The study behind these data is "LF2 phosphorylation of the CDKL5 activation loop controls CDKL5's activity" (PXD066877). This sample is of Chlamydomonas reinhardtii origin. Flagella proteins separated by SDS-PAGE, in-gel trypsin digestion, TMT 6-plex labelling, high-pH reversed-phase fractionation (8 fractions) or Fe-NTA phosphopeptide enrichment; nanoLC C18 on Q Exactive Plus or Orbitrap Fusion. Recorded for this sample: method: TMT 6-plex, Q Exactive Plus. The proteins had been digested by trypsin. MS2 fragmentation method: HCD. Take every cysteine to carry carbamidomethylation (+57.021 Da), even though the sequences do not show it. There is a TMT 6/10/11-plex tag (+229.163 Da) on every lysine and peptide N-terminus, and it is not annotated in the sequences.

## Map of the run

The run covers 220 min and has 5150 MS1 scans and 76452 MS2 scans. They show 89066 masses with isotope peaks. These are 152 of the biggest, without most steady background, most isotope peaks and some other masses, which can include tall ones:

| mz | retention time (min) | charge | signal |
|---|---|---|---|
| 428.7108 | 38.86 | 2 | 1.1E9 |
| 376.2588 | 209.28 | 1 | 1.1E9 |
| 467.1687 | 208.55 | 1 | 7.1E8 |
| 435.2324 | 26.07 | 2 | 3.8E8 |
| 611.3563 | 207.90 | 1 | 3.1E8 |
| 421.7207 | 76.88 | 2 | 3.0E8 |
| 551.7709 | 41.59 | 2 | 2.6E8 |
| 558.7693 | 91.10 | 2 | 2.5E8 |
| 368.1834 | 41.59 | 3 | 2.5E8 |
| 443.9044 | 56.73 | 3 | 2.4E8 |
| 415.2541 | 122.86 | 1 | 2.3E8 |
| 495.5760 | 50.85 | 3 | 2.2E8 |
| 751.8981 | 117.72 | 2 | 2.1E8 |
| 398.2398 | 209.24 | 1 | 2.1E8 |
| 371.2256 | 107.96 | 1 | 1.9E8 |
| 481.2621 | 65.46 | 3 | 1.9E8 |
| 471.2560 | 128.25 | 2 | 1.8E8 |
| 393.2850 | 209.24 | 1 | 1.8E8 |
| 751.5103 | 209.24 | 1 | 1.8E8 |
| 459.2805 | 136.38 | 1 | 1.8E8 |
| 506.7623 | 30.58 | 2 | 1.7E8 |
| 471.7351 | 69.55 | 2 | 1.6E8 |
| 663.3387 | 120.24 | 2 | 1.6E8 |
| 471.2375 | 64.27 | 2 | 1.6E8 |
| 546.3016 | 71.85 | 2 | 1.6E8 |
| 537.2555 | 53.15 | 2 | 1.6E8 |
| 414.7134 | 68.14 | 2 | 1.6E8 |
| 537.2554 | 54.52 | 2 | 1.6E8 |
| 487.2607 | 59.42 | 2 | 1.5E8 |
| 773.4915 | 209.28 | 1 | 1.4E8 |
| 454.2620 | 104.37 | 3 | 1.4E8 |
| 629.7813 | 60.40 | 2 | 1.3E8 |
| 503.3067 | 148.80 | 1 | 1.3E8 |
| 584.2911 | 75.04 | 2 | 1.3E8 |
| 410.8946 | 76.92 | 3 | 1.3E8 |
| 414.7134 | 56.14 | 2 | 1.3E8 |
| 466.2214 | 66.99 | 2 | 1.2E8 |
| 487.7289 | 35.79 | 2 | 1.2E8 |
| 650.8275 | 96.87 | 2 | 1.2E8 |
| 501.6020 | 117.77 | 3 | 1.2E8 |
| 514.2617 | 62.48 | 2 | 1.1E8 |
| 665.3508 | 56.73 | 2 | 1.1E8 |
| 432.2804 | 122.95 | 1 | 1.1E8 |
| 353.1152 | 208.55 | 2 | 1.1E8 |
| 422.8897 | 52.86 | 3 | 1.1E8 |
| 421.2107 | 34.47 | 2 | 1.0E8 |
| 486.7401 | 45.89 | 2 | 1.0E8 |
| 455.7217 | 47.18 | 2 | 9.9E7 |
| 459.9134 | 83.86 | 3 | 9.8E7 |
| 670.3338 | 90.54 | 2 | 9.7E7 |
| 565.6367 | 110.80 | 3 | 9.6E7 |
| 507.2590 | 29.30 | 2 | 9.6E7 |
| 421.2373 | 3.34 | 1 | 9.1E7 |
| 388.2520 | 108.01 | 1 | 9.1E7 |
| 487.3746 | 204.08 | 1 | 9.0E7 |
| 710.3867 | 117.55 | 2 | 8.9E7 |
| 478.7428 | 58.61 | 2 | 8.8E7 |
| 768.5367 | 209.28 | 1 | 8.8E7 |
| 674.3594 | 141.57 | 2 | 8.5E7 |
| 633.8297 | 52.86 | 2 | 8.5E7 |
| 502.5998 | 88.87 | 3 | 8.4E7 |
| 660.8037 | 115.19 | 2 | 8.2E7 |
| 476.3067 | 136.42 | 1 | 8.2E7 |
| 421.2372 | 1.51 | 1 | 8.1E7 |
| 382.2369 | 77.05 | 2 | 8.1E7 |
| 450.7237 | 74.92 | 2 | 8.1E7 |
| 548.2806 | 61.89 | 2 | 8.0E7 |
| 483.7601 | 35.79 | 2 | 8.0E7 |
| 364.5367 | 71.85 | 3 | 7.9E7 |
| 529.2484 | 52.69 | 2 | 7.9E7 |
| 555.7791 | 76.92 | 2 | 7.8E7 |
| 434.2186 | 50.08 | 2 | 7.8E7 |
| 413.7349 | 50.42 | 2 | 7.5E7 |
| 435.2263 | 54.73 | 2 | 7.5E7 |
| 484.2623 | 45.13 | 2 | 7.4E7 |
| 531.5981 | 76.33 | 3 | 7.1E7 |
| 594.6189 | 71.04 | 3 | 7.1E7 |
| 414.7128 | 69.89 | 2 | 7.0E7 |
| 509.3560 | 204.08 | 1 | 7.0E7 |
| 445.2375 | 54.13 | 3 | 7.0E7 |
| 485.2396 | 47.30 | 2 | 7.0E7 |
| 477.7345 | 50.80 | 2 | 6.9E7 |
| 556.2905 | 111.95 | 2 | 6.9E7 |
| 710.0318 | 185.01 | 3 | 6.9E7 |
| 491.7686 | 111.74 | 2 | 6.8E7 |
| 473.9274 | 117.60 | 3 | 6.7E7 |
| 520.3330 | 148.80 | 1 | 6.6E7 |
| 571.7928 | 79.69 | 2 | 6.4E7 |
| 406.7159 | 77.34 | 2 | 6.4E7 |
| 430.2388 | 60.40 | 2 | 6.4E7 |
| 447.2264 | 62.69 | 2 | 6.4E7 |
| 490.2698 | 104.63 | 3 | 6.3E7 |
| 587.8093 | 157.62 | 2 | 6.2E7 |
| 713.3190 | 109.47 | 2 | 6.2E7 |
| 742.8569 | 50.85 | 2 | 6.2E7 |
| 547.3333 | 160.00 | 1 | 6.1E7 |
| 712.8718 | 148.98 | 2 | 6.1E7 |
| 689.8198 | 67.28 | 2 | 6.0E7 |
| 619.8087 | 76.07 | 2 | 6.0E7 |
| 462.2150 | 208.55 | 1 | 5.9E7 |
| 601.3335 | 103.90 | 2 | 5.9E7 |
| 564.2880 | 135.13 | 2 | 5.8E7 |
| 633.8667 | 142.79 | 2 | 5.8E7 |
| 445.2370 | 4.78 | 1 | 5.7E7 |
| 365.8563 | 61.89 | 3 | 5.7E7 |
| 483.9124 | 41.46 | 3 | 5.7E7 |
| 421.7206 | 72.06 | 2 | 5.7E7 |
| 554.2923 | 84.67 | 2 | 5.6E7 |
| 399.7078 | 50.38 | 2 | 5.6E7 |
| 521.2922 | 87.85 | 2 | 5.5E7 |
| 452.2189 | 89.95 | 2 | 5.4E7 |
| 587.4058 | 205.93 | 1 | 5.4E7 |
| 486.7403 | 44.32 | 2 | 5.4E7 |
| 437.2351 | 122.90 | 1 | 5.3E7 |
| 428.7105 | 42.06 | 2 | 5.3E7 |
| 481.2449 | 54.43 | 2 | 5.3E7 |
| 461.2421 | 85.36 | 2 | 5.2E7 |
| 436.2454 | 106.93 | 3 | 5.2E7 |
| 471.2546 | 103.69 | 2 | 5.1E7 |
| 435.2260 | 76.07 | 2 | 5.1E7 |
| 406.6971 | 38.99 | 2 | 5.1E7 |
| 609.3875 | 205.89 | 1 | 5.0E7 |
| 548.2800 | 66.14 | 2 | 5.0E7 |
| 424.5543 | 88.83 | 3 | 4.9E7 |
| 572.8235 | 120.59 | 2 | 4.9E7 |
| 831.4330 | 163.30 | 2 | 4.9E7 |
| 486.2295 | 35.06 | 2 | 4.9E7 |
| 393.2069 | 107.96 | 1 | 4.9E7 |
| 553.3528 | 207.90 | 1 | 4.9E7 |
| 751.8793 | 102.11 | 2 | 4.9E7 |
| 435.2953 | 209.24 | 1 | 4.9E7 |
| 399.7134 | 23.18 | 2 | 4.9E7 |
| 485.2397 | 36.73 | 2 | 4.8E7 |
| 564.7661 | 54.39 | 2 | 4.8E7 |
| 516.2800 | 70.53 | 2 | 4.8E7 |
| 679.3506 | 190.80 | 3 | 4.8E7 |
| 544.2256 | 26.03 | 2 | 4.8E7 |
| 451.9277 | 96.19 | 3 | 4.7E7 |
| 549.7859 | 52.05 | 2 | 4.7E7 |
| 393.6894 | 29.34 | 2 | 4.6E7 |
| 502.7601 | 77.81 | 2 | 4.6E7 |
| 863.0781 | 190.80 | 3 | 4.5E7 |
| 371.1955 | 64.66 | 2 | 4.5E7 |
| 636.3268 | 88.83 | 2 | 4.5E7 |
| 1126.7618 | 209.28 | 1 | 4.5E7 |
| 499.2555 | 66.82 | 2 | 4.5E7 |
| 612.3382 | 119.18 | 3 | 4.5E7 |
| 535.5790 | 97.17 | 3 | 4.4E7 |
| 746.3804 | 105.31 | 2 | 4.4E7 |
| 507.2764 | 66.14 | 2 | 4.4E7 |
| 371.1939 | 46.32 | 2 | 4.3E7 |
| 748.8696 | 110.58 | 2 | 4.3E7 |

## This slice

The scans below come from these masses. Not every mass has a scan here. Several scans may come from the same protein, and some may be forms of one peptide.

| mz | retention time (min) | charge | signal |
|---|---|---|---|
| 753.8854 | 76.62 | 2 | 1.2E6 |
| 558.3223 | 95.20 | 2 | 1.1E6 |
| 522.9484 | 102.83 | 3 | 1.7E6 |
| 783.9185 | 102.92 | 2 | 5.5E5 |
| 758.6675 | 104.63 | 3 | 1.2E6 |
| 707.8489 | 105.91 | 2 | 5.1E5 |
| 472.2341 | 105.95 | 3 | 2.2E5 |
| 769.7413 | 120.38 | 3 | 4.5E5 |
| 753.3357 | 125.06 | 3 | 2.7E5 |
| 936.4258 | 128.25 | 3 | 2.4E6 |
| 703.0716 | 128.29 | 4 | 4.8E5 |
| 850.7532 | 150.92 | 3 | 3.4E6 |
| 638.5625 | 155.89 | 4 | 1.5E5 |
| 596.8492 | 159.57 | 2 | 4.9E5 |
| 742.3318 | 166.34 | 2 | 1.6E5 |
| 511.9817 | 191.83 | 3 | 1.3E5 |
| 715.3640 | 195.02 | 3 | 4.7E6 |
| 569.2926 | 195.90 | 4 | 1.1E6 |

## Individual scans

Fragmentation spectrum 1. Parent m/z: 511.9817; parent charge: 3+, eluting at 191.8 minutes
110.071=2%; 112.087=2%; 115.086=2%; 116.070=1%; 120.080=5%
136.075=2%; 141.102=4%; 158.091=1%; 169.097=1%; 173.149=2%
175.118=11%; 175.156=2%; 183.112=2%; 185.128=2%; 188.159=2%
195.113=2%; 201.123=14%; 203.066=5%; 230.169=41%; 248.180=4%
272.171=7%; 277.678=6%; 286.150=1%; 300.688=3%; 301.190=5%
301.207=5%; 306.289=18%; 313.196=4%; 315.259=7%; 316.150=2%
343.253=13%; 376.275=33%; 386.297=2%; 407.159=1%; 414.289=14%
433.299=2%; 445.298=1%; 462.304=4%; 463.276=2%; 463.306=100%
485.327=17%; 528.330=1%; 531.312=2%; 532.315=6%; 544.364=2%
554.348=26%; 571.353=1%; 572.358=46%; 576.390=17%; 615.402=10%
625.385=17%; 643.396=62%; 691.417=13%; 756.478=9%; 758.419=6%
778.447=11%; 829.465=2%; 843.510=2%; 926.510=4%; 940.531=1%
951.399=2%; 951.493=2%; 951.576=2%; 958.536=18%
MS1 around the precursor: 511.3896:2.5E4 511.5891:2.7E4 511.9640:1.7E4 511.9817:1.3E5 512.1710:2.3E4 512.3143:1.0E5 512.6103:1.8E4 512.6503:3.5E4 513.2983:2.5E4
Interpretation: IAASALSDISK
Assignment confidence: 99%
Fragment assignments: y2 463.31 | b5 643.40 | b4 572.36 | tag ion 230.17 | y1 376.28 | b4-H2O 554.35 | b8 958.54 | b3 485.33 | y3 576.39 | b5-H2O 625.39 | b2 414.29 | int LS 201.12 | b1 343.25 | y4 691.42 | y5 778.45 | a5 615.40 | b6 756.48 | a1 315.26 | int SD 203.07 | b7 843.51 | int LSD 316.15 | int LS-H2O 183.11 | a4 544.36 | a2 386.30 | int AL 185.13 | b8-H2O 940.53 | y2-H2O 445.30

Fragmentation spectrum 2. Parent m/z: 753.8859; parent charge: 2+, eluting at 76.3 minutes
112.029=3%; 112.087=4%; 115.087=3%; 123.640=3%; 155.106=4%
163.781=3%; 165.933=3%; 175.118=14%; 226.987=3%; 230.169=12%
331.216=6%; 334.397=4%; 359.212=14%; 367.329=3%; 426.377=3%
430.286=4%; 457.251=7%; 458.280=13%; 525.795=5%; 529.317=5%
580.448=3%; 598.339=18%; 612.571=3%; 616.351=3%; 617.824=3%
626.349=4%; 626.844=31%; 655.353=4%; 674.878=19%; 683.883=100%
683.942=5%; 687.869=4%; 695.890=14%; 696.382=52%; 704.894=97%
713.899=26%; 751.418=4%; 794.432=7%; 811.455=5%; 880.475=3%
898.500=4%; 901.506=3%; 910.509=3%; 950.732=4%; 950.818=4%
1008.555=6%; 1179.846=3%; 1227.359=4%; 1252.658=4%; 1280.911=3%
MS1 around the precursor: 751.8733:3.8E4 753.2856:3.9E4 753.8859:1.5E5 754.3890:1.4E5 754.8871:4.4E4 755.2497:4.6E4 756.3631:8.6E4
Interpretation: EVAS(+79.97)PTRGPQR
Assignment confidence: 98%
Fragment assignments: precursor-H3PO4 2+ 704.89 | y6-H2O 696.38 | b4-H3PO4 598.34 | b1 359.21 | y1 175.12 | b2 458.28 | tag ion 230.17 | y4 457.25 | y7-NH3 794.43 | a1 331.22 | y10-H3PO4 2+ 525.80 | b3 529.32 | y7 811.46 | immonium R-NH3 112.09 | a2 430.29 | y8-H3PO4 880.48

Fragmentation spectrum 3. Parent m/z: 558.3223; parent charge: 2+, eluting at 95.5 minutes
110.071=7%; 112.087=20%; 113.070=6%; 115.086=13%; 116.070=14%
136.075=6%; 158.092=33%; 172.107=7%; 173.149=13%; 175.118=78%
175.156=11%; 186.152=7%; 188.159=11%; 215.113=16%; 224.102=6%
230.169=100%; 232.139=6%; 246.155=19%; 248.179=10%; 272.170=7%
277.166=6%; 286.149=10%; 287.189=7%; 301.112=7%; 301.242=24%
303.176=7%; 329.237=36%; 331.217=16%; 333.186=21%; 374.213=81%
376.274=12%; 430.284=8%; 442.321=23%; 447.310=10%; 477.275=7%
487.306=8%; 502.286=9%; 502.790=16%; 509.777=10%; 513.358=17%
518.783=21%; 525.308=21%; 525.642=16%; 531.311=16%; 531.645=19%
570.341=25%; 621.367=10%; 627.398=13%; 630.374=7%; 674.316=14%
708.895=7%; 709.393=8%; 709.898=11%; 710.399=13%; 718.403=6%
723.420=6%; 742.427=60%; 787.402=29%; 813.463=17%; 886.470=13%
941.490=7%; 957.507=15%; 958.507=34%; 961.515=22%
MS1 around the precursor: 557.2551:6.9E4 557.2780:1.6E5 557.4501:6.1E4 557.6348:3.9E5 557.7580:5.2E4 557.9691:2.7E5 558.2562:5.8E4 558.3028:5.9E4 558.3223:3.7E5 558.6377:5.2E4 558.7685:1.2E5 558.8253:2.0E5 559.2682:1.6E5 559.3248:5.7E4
Interpretation: VLANDAAGR
Assignment confidence: 99%
Fragment assignments: tag ion 230.17 | y4 374.21 | y1 175.12 | b5 742.43 | b1 329.24 | y1-NH3 158.09 | y8 787.40 | a1 301.24 | b2 442.32 | immonium R-NH3 112.09 | b3 513.36 | b6 813.46 | y2-NH3 215.11 | y7 674.32 | b4 627.40 | y3-NH3 286.15 | int AND 301.11 | y3 303.18 | y2 232.14

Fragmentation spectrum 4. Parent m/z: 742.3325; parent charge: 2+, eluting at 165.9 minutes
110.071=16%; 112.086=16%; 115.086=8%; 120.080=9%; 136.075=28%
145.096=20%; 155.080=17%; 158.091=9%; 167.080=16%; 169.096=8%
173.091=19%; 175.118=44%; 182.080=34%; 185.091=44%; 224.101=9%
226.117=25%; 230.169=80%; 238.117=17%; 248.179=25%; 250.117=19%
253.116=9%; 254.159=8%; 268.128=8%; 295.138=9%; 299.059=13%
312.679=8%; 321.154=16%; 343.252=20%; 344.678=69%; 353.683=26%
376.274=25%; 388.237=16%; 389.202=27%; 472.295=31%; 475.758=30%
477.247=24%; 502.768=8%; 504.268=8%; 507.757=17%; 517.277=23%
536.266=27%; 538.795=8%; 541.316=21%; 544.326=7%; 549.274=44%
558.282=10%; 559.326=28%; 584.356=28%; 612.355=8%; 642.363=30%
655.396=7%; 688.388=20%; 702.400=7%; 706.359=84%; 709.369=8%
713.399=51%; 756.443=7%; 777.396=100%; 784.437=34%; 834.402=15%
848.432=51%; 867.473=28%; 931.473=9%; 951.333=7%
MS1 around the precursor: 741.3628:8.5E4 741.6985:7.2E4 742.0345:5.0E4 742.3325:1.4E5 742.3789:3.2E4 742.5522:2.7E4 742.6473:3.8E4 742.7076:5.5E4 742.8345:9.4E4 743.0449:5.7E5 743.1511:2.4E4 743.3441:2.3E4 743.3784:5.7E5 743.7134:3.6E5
Interpretation: LESM(+15.99)AATT(+79.97)TAY
Assignment confidence: 40%
Alternative assignments: LESM(+15.99)AATTT(+79.97)AY, 30%; LESM(+15.99)AAT(+79.97)TTAY, 25%
The peaks do not settle the modification site.
Fragment assignments, taking the likeliest candidate: b5 777.40 | b4 706.36 | tag ion 230.17 | b6 848.43 | b5-CH4SO 713.40 | b6-CH4SO 784.44 | y1 182.08 | b2 472.30 | b4-CH4SO 642.36 | b3 559.33 | immonium Y 136.08 | b3-H2O 541.32 | b1 343.25 | b7-H2O 931.47 | y2 253.12

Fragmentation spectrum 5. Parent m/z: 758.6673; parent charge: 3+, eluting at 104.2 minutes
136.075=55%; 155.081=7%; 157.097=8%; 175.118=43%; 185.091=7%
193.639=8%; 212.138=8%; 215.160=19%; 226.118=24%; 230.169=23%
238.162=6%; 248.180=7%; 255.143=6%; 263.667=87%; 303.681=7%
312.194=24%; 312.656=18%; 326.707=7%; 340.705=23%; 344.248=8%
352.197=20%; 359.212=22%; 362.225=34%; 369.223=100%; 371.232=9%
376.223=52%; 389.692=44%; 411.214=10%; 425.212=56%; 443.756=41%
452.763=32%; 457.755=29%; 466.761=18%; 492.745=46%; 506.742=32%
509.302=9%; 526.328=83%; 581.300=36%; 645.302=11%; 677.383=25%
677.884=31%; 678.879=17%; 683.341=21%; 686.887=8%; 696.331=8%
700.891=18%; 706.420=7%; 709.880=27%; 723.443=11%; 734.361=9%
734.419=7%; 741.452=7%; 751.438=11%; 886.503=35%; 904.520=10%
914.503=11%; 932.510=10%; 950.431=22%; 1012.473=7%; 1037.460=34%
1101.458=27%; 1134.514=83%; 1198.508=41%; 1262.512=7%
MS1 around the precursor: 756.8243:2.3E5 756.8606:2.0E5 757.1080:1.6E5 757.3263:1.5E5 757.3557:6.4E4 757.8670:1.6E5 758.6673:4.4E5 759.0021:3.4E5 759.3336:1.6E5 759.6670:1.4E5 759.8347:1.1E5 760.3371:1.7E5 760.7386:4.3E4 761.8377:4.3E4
Interpretation: RAS(+79.97)PGAYPSGGGM(+15.99)DM(+15.99)EPPR
Assignment confidence: 99%
Fragment assignments: y3 369.22 | b3-H3PO4 2+ 263.67 | b3-H3PO4 526.33 | b6 2+ 425.21 | immonium Y 136.08 | b6-H3PO4 2+ 376.22 | b5 2+ 389.69 | y1 175.12 | y12-CH4SO 1198.51 | y5-CH4SO 581.30 | b7 2+ 506.74 | b7-H3PO4 2+ 457.76 | y11-CH4SO 1101.46 | int PGA 226.12 | b4-H3PO4 2+ 312.19 | tag ion 230.17 | b5-H3PO4 2+ 340.71 | y3-NH3 352.20 | b3 2+ 312.66 | b6-H3PO4 751.44 | b7-H3PO4 914.50 | y5 645.30 | y6-CH4SO 696.33 | int PS-CO 157.10 | b1 2+ 193.64 | int PG 155.08 | int PS 185.09 | b7 1012.47 | y12 1262.51 | y2-NH3 255.14

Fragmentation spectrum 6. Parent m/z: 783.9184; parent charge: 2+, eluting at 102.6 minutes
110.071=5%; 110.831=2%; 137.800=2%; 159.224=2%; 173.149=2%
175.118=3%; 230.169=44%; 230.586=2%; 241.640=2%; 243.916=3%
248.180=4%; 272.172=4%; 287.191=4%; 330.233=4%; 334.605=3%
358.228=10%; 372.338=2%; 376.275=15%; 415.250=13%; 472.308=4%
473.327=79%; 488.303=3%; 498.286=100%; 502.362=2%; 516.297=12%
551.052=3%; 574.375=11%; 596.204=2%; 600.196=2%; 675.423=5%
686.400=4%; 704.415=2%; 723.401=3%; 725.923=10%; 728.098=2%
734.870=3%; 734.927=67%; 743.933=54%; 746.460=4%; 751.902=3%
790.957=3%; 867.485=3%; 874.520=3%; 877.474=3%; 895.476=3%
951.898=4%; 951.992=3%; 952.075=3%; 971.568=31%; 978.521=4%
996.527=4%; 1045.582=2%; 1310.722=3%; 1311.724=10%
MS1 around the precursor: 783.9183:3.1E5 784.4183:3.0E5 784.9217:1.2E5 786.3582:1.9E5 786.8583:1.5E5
Interpretation: GAGT(+79.97)PQATTPK
Assignment confidence: 99%
Fragment assignments: b4-H3PO4 498.29 | y2 473.33 | precursor-H3PO4 2+ 734.93 | tag ion 230.17 | y7 971.57 | y1 376.28 | b3 415.25 | y3 574.38 | b2 358.23 | y4 675.42 | b1 287.19 | a2 330.23 | b9-H3PO4 996.53 | y5 746.46 | y6 874.52 | b8-H3PO4 895.48 | b6-H3PO4 723.40

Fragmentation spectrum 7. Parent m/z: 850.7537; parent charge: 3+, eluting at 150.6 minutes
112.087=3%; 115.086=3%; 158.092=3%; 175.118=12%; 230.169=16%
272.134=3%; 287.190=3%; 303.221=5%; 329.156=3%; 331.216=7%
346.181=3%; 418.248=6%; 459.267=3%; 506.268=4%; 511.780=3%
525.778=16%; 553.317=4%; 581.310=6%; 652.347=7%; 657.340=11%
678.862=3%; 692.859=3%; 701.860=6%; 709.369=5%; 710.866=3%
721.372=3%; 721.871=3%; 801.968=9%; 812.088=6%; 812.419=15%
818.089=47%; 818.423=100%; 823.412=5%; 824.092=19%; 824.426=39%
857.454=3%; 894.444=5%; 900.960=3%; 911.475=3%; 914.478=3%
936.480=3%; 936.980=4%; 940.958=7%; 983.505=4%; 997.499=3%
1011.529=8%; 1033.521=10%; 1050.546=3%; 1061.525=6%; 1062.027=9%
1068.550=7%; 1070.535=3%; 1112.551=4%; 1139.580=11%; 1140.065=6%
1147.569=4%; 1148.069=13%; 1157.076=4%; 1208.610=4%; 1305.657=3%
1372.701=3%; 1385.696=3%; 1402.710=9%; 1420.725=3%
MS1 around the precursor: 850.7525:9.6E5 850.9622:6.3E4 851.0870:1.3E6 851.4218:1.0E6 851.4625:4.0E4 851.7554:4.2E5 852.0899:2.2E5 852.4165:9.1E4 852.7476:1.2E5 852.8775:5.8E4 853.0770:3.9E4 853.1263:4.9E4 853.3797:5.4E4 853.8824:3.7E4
Interpretation: TSYAGNARPPS(+79.97)AGPGGGGGGILGNR
Assignment confidence: 99%
Fragment assignments: precursor-H3PO4 3+ isotope 818.42 | precursor-H3PO4 3+ 818.09 | b8 2+ 525.78 | tag ion 230.17 | y1 175.12 | y14 1139.58 | b11-H3PO4 2+ 657.34 | b8-NH3 1033.52 | y24-H3PO4 2+ isotope 1062.03 | y17-H3PO4 1402.71 | y12 1011.53 | b1 331.22 | b4 652.35 | b20-H3PO4 2+ 940.96 | y13 1068.55 | y24-H3PO4 2+ 1061.53 | y17-H3PO4 2+ 701.86 | b3 581.31 | b2 418.25 | b6 823.41 | b7 894.44 | b5 709.37 | a1 303.22 | y22-H3PO4 2+ isotope 936.98 | y15-H3PO4 1208.61 | y12 2+ 506.27 | a3 553.32 | b21-H3PO4 2+ 997.50 | y22-H3PO4 2+ 936.48 | y4 459.27 | b13-H3PO4 2+ isotope 721.87 | b13-H3PO4 2+ 721.37 | y16-H3PO4 1305.66 | y21-H3PO4 2+ 900.96 | immonium R-NH3 112.09 | y11 914.48 | b12-H3PO4 2+ 692.86 | y3 346.18 | y1-NH3 158.09 | y3-NH3 329.16 | y10 857.45 | b8 1050.55 | y2-NH3 272.13

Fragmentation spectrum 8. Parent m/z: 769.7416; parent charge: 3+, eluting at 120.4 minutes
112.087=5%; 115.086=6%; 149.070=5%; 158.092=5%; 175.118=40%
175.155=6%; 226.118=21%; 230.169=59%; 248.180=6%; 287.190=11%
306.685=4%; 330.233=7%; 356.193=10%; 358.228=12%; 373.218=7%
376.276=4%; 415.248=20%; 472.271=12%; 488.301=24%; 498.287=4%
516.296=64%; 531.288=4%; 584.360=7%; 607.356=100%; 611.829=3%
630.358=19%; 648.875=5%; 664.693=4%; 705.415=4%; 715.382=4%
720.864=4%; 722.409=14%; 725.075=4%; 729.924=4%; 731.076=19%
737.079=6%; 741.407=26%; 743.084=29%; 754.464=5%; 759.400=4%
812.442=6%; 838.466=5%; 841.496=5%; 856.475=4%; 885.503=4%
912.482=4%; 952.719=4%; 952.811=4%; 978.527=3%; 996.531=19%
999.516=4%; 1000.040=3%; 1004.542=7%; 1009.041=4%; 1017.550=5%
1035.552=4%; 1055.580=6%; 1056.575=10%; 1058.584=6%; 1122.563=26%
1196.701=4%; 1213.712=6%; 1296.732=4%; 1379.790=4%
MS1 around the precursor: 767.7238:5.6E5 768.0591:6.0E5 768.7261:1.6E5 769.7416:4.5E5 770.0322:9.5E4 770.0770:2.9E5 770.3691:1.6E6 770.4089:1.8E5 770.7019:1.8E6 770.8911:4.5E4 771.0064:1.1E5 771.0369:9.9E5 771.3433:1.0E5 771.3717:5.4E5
Compared with scan 6, this peptide measures about 740.38 Da heavier. Recurring here: scan 6's b1, b2 and b3. Shifted by that mass: that scan's y2 to 1213.71 (y9 here).
Interpretation: GAGTPQATT(+79.97)PKEVASPTR
Assignment confidence: 98%
Fragment assignments: y9 2+ 607.36 | b4 516.30 | tag ion 230.17 | y1 175.12 | b6 741.41 | a4 488.30 | int PQ 226.12 | b3 415.25 | y6 630.36 | b9-H3PO4 996.53 | b2 358.23 | b1 287.19 | y3-NH3 356.19 | y3 373.22 | int PKE 584.36 | a2 330.23 | y9 1213.71 | precursor-H3PO4 3+ 737.08 | b7 812.44 | immonium R-NH3 112.09 | y10-H3PO4 2+ 648.88 | int PKEVAS 841.50 | y1-NH3 158.09 | int PKEVA 754.46 | y10-H3PO4 1296.73 | y5 531.29 | y7 759.40 | b4-H2O 498.29

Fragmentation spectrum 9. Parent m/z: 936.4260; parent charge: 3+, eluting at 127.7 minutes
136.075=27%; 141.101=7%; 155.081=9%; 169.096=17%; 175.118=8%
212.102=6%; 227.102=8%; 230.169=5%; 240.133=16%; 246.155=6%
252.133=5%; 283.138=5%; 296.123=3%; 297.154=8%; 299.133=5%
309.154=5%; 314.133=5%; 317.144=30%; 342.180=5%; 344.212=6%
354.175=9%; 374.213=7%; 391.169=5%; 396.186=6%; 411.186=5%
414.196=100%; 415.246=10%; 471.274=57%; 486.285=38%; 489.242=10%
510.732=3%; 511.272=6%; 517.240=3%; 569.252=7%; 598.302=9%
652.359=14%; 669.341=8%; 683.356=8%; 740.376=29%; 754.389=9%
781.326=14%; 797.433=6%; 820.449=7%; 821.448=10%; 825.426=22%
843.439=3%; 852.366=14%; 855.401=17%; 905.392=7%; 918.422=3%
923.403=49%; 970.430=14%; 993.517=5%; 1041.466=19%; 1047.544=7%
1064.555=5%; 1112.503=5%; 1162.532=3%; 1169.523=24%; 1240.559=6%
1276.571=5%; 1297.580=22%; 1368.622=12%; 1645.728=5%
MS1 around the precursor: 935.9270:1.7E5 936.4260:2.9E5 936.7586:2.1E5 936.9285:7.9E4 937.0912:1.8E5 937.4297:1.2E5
Interpretation: TGT(+79.97)PDAAPAAGGYAGAGAADDAASHQAR
Assignment confidence: 75%
Alternative assignments: T(+79.97)GTPDAAPAAGGYAGAGAADDAASHQAR, 25%
The peaks do not settle the modification site.
Fragment assignments, taking the likeliest candidate: b3-H3PO4 471.27 | b7 923.40 | y7 740.38 | immonium Y 136.08 | y12 1169.52 | b7-H3PO4 825.43 | y14 1297.58 | y10 1041.47 | y8 855.40 | int AP 169.10 | int AAP 240.13 | b5 781.33 | y9 970.43 | b6 852.37 | y15 1368.62 | b6-H3PO4 754.39 | y5 598.30 | int PAAGG 354.18 | b5-H3PO4 683.36 | y6 669.34 | int PAAG 297.15 | y1 175.12 | b3 569.25 | int AP-CO 141.10 | b7-H2O 905.39 | y3 374.21 | y13 1240.56 | y2 246.16 | y4 511.27 | y11 1112.50 | tag ion 230.17 | y18 1645.73 | b12 1276.57 | b10-H3PO4 1064.56 | b9-H3PO4 993.52 | b10 1162.53 | int PAAGGY 517.24

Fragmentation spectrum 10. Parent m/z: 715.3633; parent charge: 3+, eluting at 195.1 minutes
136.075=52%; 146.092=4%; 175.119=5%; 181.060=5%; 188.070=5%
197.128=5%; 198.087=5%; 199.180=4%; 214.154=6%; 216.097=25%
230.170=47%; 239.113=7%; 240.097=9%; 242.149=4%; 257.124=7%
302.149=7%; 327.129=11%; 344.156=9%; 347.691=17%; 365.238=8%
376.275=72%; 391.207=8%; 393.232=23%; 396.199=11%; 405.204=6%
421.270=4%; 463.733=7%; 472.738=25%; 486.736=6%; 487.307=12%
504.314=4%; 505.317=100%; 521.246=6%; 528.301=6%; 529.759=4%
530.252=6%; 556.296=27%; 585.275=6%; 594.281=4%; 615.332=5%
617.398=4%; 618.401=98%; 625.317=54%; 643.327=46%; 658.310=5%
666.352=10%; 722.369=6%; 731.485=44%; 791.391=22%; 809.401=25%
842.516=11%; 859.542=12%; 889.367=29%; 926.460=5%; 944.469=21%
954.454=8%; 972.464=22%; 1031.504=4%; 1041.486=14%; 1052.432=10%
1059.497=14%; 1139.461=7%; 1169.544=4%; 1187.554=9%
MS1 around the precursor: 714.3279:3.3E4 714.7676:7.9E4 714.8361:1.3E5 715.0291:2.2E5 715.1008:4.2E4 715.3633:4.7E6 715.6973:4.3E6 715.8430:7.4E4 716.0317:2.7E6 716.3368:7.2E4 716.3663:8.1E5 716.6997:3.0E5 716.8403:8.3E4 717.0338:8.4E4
Interpretation: YYS(+79.97)PSYSQQLLEK
Assignment confidence: 80%
Alternative assignments: YYSPS(+79.97)YSQQLLEK, 20%
The peaks do not settle the modification site.
Fragment assignments, taking the likeliest candidate: y2 505.32 | y3 618.40 | y1 376.28 | b3-H3PO4 625.32 | immonium Y 136.08 | tag ion 230.17 | y4 731.49 | b5-H2O 889.37 | b2 556.30 | b5-H3PO4 809.40 | int SQ 216.10 | b1 393.23 | b6-H3PO4 972.46 | b7-H3PO4 1059.50 | y5 859.54 | y2-H2O 487.31 | y5-NH3 842.52 | b6-H2O 1052.43 | int SQQ 344.16 | b8-H3PO4 1187.55 | a1 365.24 | b7-H2O 1139.46 | int QQ 257.12 | a2 528.30 | int QL-CO 214.15 | b4-H3PO4 722.37 | int SQ-H2O 198.09 | int QL 242.15 | y5-H2O 2+ 421.27

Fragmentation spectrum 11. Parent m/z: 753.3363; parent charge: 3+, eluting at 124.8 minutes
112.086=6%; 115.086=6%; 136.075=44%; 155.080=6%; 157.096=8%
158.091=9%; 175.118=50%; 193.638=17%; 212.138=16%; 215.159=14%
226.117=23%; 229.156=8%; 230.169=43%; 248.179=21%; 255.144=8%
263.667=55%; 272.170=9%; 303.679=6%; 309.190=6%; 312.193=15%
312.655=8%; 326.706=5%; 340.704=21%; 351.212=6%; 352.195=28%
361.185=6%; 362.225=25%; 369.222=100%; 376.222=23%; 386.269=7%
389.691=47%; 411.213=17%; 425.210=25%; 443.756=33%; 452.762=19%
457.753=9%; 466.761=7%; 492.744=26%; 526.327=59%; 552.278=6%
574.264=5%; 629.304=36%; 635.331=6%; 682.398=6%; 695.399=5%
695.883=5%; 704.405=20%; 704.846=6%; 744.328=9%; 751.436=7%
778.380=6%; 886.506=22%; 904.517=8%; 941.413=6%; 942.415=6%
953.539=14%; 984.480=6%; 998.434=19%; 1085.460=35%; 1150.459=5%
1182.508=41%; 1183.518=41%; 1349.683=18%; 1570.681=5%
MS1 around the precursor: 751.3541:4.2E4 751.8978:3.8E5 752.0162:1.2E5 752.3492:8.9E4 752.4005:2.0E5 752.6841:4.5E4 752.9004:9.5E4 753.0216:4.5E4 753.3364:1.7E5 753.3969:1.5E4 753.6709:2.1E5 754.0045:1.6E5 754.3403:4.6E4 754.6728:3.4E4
Against scan 5, this peptide measures about 15.99 Da lighter. Recurring here: scan 5's b1 2+, b3 2+, b5 2+, b6 2+, y1 and y3. Moved by the same mass: that scan's y5 to 629.30.
Interpretation: RAS(+79.97)PGAYPSGGGM(+15.99)DMEPPR
Assignment confidence: 99%
Fragment assignments: y3 369.22 | b3-H3PO4 526.33 | b3-H3PO4 2+ 263.67 | y1 175.12 | b5 2+ 389.69 | immonium Y 136.08 | tag ion 230.17 | y12-CH4SO isotope 1183.52 | y12-CH4SO 1182.51 | y5 629.30 | y11-CH4SO 1085.46 | y3-NH3 352.20 | b6 2+ 425.21 | int PGA 226.12 | b6-H3PO4 2+ 376.22 | b5-H3PO4 2+ 340.70 | y10-CH4SO 998.43 | b1 2+ 193.64 | b4-H3PO4 2+ 312.19 | y2 272.17 | b7-H3PO4 2+ 457.75 | y1-NH3 158.09 | y6 744.33 | b2 2+ 229.16 | b3 2+ 312.66 | y2-NH3 255.14 | b6-H3PO4 751.44 | b1 386.27 | y3-H2O 351.21 | b12-H3PO4 2+ 635.33 | immonium R-NH3 112.09 | y9-CH4SO isotope 942.42 | y9-CH4SO 941.41 | int PG 155.08 | b4 2+ 361.19 | b5 778.38 | y16-CH4SO 1570.68

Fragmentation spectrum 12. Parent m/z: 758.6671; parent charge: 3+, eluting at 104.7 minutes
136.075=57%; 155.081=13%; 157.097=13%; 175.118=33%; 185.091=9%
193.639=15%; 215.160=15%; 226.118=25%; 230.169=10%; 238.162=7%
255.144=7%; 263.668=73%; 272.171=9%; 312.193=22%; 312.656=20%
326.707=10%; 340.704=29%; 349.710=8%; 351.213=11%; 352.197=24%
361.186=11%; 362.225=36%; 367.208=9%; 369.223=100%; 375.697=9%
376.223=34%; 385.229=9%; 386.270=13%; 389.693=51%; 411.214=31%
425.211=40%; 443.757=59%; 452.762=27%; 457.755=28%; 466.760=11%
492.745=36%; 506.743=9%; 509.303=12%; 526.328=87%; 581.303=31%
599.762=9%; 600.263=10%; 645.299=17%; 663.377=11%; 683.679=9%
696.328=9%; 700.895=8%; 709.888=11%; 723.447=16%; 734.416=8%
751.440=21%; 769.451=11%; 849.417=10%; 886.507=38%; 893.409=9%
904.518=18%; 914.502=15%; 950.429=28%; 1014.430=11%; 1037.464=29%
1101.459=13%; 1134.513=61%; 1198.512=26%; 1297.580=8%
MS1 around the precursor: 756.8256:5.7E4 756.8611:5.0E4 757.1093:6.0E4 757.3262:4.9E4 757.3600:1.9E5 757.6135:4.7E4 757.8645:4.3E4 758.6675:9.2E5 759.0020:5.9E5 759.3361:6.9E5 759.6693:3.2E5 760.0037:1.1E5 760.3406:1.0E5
Same precursor as scan 5. The peaks in common include that scan's b1 2+, b3 2+, b5 2+, b6 2+, b7 2+, y1, y3 and y5.
Interpretation: RAS(+79.97)PGAYPSGGGM(+15.99)DM(+15.99)EPPR
Assignment confidence: 99%
Fragment assignments: y3 369.22 | b3-H3PO4 526.33 | b3-H3PO4 2+ 263.67 | immonium Y 136.08 | b5 2+ 389.69 | b6 2+ 425.21 | b6-H3PO4 2+ 376.22 | y1 175.12 | y5-CH4SO 581.30 | b5-H3PO4 2+ 340.70 | b7-H3PO4 2+ 457.76 | y12-CH4SO 1198.51 | int PGA 226.12 | y3-NH3 352.20 | b4-H3PO4 2+ 312.19 | b6-H3PO4 751.44 | b3 2+ 312.66 | y5 645.30 | b7-H3PO4 914.50 | b1 2+ 193.64 | y11-CH4SO 1101.46 | int PG 155.08 | int PS-CO 157.10 | b1 386.27 | y10-CH4SO 1014.43 | b4 2+ 361.19 | y3-H2O 351.21 | b6 849.42 | tag ion 230.17 | b7 2+ 506.74 | y2 272.17 | int PS 185.09 | y6-CH4SO 696.33 | y2-NH3 255.14

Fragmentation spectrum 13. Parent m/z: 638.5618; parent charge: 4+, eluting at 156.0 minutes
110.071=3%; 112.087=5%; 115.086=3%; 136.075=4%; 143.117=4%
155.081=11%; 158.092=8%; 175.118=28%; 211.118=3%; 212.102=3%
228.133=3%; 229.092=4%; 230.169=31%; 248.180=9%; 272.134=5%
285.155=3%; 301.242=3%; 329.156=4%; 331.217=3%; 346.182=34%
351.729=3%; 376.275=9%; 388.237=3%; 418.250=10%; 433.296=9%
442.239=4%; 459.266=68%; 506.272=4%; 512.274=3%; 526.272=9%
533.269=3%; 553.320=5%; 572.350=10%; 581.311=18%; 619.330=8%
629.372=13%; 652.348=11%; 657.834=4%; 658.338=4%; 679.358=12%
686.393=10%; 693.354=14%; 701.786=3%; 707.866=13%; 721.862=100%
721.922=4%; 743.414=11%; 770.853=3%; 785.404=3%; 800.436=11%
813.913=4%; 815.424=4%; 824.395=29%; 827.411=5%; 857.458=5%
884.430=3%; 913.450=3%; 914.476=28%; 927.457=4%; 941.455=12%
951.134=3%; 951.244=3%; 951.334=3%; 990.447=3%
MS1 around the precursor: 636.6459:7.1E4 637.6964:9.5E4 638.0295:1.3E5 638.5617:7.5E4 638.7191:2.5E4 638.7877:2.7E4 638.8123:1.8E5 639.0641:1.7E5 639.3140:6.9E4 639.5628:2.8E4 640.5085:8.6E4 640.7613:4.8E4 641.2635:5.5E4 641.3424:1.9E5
Against scan 7, this peptide measures about 0.98 Da heavier. Recurring here: scan 7's b3, b4, y1, y3, y4, y10, y11 and y12 2+. Shifted by that mass, divided by the ion's charge: scan 7's b6 to 824.40, b8 2+ to 526.27.
Interpretation: TSYAGN(+0.98)ARPPS(+79.97)AGPGGGGGGILGNR
Assignment confidence: 90%
Fragment assignments: b13-H3PO4 2+ 721.86 | y4 459.27 | y3 346.18 | tag ion 230.17 | b6 824.40 | y11 914.48 | y1 175.12 | b3 581.31 | b12-H3PO4 2+ 693.35 | y6 629.37 | b20-H3PO4 2+ 941.46 | int GP 155.08 | y9 800.44 | y8 743.41 | b4 652.35 | b2 418.25 | y7 686.39 | y5 572.35 | b8 2+ 526.27 | y1-NH3 158.09 | b16-H3PO4 2+ 827.41 | immonium R-NH3 112.09 | y10 857.46 | a3 553.32 | y2-NH3 272.13 | immonium Y 136.08 | y4-NH3 442.24 | int GGGG 229.09 | y12 2+ 506.27 | y3-NH3 329.16 | b11-H3PO4 2+ isotope 658.34 | b11-H3PO4 2+ 657.83 | y19-H3PO4 2+ 815.42 | int GGI 228.13 | b18-H3PO4 2+ 884.43 | b13 2+ 770.85 | int GPG 212.10 | int LGN 285.16 | b20 2+ 990.45 | b1 331.22

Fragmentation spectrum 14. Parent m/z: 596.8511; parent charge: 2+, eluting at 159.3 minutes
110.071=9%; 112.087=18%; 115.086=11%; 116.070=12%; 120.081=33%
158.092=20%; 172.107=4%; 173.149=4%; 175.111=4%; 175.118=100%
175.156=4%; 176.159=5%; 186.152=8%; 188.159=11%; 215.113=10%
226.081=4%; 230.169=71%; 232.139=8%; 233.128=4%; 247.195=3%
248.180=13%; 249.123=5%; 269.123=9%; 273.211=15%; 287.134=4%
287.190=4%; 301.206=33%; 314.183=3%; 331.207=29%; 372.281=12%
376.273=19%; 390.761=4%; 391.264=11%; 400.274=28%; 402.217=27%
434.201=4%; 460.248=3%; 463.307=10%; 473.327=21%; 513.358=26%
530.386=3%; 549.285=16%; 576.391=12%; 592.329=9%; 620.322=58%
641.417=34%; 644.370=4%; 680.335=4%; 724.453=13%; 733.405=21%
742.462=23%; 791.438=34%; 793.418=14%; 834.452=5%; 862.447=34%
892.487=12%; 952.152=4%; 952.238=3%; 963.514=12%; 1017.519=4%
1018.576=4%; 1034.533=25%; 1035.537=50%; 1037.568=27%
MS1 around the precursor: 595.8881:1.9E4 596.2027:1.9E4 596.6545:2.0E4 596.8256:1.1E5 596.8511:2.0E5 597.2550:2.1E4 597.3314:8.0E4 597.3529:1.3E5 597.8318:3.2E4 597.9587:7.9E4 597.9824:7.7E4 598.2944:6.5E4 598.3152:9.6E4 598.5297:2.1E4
Interpretation: AVLQTFER
Assignment confidence: 99%
Fragment assignments: y1 175.12 | tag ion 230.17 | b4 641.42 | immonium F 120.08 | b1 301.21 | b2 400.27 | b3 513.36 | b5 742.46 | y1-NH3 158.09 | immonium R-NH3 112.09 | a1 273.21 | y6 793.42 | b5-H2O 724.45 | a2 372.28 | y7 892.49 | y5 680.34 | y2-NH3 287.13 | y3-NH3 434.20 | b7 1018.58
Likely also present: GDFAIEVGR [z=2] - y2 232.14 | y3 331.21 | b2 402.22 | y4 460.25 | b3 549.29 | b4 620.32 | y6 644.37 | b5 733.41 | y7 791.44 | b6 862.45

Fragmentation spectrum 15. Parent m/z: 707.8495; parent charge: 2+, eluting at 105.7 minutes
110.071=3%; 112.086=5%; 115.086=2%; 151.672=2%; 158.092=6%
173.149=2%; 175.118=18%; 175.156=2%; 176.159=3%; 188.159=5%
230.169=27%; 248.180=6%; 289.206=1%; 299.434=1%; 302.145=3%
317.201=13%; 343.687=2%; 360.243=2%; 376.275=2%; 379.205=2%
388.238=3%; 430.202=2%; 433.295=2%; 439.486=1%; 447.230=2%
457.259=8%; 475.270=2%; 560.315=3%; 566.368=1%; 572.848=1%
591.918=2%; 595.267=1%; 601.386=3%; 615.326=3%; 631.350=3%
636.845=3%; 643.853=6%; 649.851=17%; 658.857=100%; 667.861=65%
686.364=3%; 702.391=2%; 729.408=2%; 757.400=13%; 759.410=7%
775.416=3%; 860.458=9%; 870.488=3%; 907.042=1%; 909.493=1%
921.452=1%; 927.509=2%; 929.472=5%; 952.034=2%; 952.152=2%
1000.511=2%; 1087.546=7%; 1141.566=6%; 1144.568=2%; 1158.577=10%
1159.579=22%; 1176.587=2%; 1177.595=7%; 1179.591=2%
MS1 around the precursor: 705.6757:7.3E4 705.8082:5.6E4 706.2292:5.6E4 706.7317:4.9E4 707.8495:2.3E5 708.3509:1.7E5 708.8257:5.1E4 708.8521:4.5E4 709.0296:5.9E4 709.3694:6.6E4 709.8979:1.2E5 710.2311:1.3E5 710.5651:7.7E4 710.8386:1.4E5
Interpretation: SAS(+79.97)TGAALGAGSR
Assignment confidence: 85%
Alternative assignments: SAST(+79.97)GAALGAGSR, 10%
The peaks do not settle the modification site.
Fragment assignments, taking the likeliest candidate: precursor-H3PO4 2+ 658.86 | tag ion 230.17 | y1 175.12 | b1 317.20 | b7-H3PO4 757.40 | y10 860.46 | b3-H3PO4 457.26 | y9 759.41 | y1-NH3 158.09 | y11-H3PO4 929.47 | immonium R-NH3 112.09 | b2 388.24 | b6-H3PO4 686.36 | y6 560.32 | b5-H3PO4 615.33 | y7 631.35 | b8-H3PO4 870.49 | y3-NH3 302.15 | y5 447.23 | a2 360.24 | b9-H3PO4 927.51 | y8 702.39 | y12-H3PO4 1000.51 | y5-NH3 430.20 | a1 289.21

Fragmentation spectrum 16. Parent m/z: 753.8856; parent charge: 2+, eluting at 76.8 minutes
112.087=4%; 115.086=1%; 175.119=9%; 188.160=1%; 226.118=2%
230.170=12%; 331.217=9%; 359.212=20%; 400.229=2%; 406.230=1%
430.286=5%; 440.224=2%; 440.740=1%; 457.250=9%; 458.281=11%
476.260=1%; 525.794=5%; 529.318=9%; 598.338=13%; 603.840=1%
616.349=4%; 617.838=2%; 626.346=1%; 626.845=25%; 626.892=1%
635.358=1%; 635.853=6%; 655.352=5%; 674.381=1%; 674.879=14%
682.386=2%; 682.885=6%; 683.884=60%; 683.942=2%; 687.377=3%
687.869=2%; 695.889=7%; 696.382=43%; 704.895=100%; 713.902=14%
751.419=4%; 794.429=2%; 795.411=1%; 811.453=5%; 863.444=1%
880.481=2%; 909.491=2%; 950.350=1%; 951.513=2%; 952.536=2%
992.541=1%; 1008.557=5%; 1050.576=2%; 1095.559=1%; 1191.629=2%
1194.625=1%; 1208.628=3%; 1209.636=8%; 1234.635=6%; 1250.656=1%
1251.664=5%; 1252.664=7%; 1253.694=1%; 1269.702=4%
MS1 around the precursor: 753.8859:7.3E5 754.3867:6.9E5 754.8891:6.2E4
Same precursor as scan 2. The peaks in common include that scan's b1, b2, b3, y1, y4 and y7.
Interpretation: EVAS(+79.97)PTRGPQR
Assignment confidence: 99%
Fragment assignments: precursor-H3PO4 2+ 704.90 | y6-H2O 696.38 | b1 359.21 | b4-H3PO4 598.34 | tag ion 230.17 | b2 458.28 | a1 331.22 | y4 457.25 | y1 175.12 | b3 529.32 | y7 811.45 | a2 430.29 | y10-H3PO4 2+ 525.79 | immonium R-NH3 112.09 | y8-H3PO4 880.48 | y10-H3PO4 1050.58 | b10-H3PO4 2+ 617.84 | y4-NH3 440.22 | y7-NH3 794.43 | y3 400.23 | y9-H3PO4 951.51 | b7-H3PO4 952.54 | int PQ 226.12 | y9-H3PO4 2+ 476.26 | y8-H3PO4 2+ 440.74 | y7 2+ 406.23

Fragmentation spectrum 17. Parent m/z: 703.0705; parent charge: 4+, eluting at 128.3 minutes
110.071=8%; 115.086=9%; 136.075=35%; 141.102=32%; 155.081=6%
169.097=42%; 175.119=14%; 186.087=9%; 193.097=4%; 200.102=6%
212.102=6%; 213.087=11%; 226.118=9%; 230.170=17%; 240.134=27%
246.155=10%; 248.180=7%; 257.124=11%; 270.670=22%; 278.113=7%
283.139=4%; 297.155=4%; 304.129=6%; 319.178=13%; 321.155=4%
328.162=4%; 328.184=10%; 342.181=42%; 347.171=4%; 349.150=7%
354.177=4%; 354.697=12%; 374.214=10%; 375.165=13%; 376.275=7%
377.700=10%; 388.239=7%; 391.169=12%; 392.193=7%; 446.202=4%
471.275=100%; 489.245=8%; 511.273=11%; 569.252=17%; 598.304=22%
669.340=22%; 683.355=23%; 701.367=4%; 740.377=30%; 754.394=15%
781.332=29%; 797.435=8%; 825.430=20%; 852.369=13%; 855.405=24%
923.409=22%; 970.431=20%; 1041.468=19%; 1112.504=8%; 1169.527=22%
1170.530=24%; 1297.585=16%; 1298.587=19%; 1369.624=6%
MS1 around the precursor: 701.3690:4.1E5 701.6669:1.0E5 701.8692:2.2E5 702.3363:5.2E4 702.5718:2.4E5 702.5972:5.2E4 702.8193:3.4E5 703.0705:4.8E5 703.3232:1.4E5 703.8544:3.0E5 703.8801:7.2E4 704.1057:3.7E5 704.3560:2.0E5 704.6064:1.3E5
Interpretation: TGT(+79.97)PDAAPAAGGYAGAGAADDAASHQAR via the M+2 peak
Assignment confidence: 98%
Fragment assignments: b3-H3PO4 471.28 | int AP 169.10 | immonium Y 136.08 | int AP-CO 141.10 | y7 740.38 | b5 781.33 | int AAP 240.13 | y8 855.41 | y12 isotope 1170.53 | b5-H3PO4 683.36 | y6 669.34 | y5 598.30 | y12 1169.53 | b7 923.41 | b7-H3PO4 825.43 | y9 970.43 | y10 1041.47 | y14 isotope 1298.59 | tag ion 230.17 | b3 569.25 | y14 1297.59 | b6-H3PO4 754.39 | y1 175.12 | b6 852.37 | int PD 213.09 | int AAGG 257.12 | y4 511.27 | y2 246.16 | y3 374.21 | int AGG 186.09 | y11 1112.50 | immonium H 110.07 | b2 388.24 | int GGY 278.11 | int AGGY 349.15 | int QA 200.10 | int PAAGG 354.18 | int PAAG 297.16

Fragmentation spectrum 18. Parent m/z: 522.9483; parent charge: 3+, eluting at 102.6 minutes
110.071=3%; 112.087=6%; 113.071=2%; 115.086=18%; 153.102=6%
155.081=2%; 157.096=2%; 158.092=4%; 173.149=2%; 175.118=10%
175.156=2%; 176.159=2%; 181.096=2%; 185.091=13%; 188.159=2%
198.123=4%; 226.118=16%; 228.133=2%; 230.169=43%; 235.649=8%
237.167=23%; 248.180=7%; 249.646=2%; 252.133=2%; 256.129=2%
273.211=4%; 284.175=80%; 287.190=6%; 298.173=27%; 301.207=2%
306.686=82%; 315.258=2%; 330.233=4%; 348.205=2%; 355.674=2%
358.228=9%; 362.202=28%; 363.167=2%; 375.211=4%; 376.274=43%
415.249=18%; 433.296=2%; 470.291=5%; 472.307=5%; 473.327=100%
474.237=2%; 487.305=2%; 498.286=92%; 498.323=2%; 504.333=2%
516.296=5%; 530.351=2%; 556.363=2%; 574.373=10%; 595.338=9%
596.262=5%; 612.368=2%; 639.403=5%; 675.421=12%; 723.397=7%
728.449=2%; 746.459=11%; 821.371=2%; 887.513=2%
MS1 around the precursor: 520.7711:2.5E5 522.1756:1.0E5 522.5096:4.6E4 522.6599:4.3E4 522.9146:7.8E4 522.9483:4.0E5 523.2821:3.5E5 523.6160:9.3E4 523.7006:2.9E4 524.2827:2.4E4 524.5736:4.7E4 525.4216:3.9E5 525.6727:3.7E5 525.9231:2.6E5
Same neutral mass as scan 6, in a different charge state and at about the same time. The peaks in common include that scan's b1, b2, b3, y1, y2, y3, y4 and y5.
Interpretation: GAGT(+79.97)PQATTPK
Assignment confidence: 99%
Fragment assignments: y2 473.33 | b4-H3PO4 498.29 | tag ion 230.17 | y1 376.27 | y2 2+ 237.17 | b3 415.25 | int PQ 226.12 | y4 675.42 | y5 746.46 | y3 574.37 | b5-H3PO4 595.34 | b2 358.23 | b6-H3PO4 723.40 | b1 287.19 | b4 596.26 | a2 330.23 | int PQ-CO 198.12 | y3-H2O 556.36 | b6 821.37 | y5-H2O 728.45

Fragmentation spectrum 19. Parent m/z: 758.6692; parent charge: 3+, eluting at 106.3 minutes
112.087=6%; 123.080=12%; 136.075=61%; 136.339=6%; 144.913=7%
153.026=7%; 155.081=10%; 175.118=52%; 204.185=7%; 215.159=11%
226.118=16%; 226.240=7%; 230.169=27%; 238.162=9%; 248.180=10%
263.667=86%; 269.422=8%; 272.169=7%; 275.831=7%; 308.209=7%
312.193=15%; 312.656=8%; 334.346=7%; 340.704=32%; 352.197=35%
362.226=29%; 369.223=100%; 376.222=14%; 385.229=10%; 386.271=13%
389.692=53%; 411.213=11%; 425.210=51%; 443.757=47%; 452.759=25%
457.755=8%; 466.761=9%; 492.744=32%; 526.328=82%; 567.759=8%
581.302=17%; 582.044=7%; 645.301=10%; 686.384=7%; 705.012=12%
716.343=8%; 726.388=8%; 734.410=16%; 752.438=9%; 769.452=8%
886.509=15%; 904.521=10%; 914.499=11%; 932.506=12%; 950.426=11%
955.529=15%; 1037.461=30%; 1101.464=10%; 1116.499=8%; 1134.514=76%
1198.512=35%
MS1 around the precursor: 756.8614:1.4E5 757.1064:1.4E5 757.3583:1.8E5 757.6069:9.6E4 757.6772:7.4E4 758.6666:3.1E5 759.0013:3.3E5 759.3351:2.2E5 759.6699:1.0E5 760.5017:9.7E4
Same precursor as scan 5, but 2 min later. Recurring here: that scan's b3 2+, b5 2+, b6 2+, y1, y3 and y5.
Interpretation: RAS(+79.97)PGAYPSGGGM(+15.99)DM(+15.99)EPPR
Assignment confidence: 99%
Fragment assignments: y3 369.22 | b3-H3PO4 2+ 263.67 | b3-H3PO4 526.33 | immonium Y 136.08 | b5 2+ 389.69 | y1 175.12 | b6 2+ 425.21 | y12-CH4SO 1198.51 | y3-NH3 352.20 | b5-H3PO4 2+ 340.70 | tag ion 230.17 | y5-CH4SO 581.30 | int PGA 226.12 | b4-H3PO4 2+ 312.19 | b6-H3PO4 2+ 376.22 | b1 386.27 | b7-H3PO4 914.50 | int PG 155.08 | y11-CH4SO 1101.46 | y5 645.30 | b7-H3PO4 2+ 457.76 | b3 2+ 312.66 | y2 272.17 | immonium R-NH3 112.09

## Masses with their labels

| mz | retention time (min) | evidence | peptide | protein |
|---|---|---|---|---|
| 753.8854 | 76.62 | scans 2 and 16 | EVAS(+79.97)PTRGPQR | Uncharacterized protein (A0A2K3D9P4) |
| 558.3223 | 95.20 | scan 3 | VLANDAAGR | Sperm-associated antigen 6 (A0A2K3DEG1) |
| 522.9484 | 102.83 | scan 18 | GAGT(+79.97)PQATTPK | Uncharacterized protein (A0A2K3D9P4) |
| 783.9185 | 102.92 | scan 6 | GAGT(+79.97)PQATTPK | Uncharacterized protein (A0A2K3D9P4) |
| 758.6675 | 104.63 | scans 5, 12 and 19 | RAS(+79.97)PGAYPSGGGM(+15.99)DM(+15.99)EPPR | C2HC/C3H-type domain-containing protein (A0A2K3DTK5) |
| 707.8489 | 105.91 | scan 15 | SAS(+79.97)TGAALGAGSR (site uncertain) | C2HC/C3H-type domain-containing protein (A0A2K3DTK5) |
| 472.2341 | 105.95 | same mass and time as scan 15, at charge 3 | SAS(+79.97)TGAALGAGSR (site uncertain) | C2HC/C3H-type domain-containing protein (A0A2K3DTK5) |
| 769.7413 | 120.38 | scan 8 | GAGTPQATT(+79.97)PKEVASPTR | Uncharacterized protein (A0A2K3D9P4) |
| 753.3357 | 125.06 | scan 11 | RAS(+79.97)PGAYPSGGGM(+15.99)DMEPPR | C2HC/C3H-type domain-containing protein (A0A2K3DTK5) |
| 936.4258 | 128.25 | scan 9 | TGT(+79.97)PDAAPAAGGYAGAGAADDAASHQAR (site uncertain) | C2HC/C3H-type domain-containing protein (A0A2K3DTK5) |
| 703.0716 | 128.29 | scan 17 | TGT(+79.97)PDAAPAAGGYAGAGAADDAASHQAR via the M+2 peak | C2HC/C3H-type domain-containing protein (A0A2K3DTK5) |
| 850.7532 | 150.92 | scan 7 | TSYAGNARPPS(+79.97)AGPGGGGGGILGNR | Uncharacterized protein (A0A2K3D9P4) |
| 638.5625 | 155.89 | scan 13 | TSYAGN(+0.98)ARPPS(+79.97)AGPGGGGGGILGNR | Uncharacterized protein (A0A2K3D9P4) |
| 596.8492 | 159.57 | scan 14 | AVLQTFER | Sperm-associated antigen 6 (A0A2K3DEG1) |
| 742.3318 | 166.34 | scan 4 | LESM(+15.99)AATT(+79.97)TAY (site uncertain) | Sperm-associated antigen 6 (A0A2K3DEG1) |
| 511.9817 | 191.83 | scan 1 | IAASALSDISK | Sperm-associated antigen 6 (A0A2K3DEG1) |
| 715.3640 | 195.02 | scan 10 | YYS(+79.97)PSYSQQLLEK (site uncertain) | Sperm-associated antigen 6 (A0A2K3DEG1) |
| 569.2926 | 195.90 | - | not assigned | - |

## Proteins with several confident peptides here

- Scans 1, 3, 4, 10 and 14: 5 peptides of Sperm-associated antigen 6 (CHLRE_09g394251v5, A0A2K3DEG1). These scans cover residues 5-12, 186-196, 440-448 and 489-512 of its 512 residues.
- Scans 2, 6, 7, 8, 13, 16 and 18: 4 peptides of Uncharacterized protein (CHLRE_10g428664v5, A0A2K3D9P4). These scans cover residues 35-81 of its 728 residues.
- Scans 5, 9, 11, 12, 15, 17 and 19: 3 peptides of C2HC/C3H-type domain-containing protein (CHLRE_04g217952v5, A0A2K3DTK5). These scans cover residues 30-57, 61-79 and 235-247 of its 587 residues.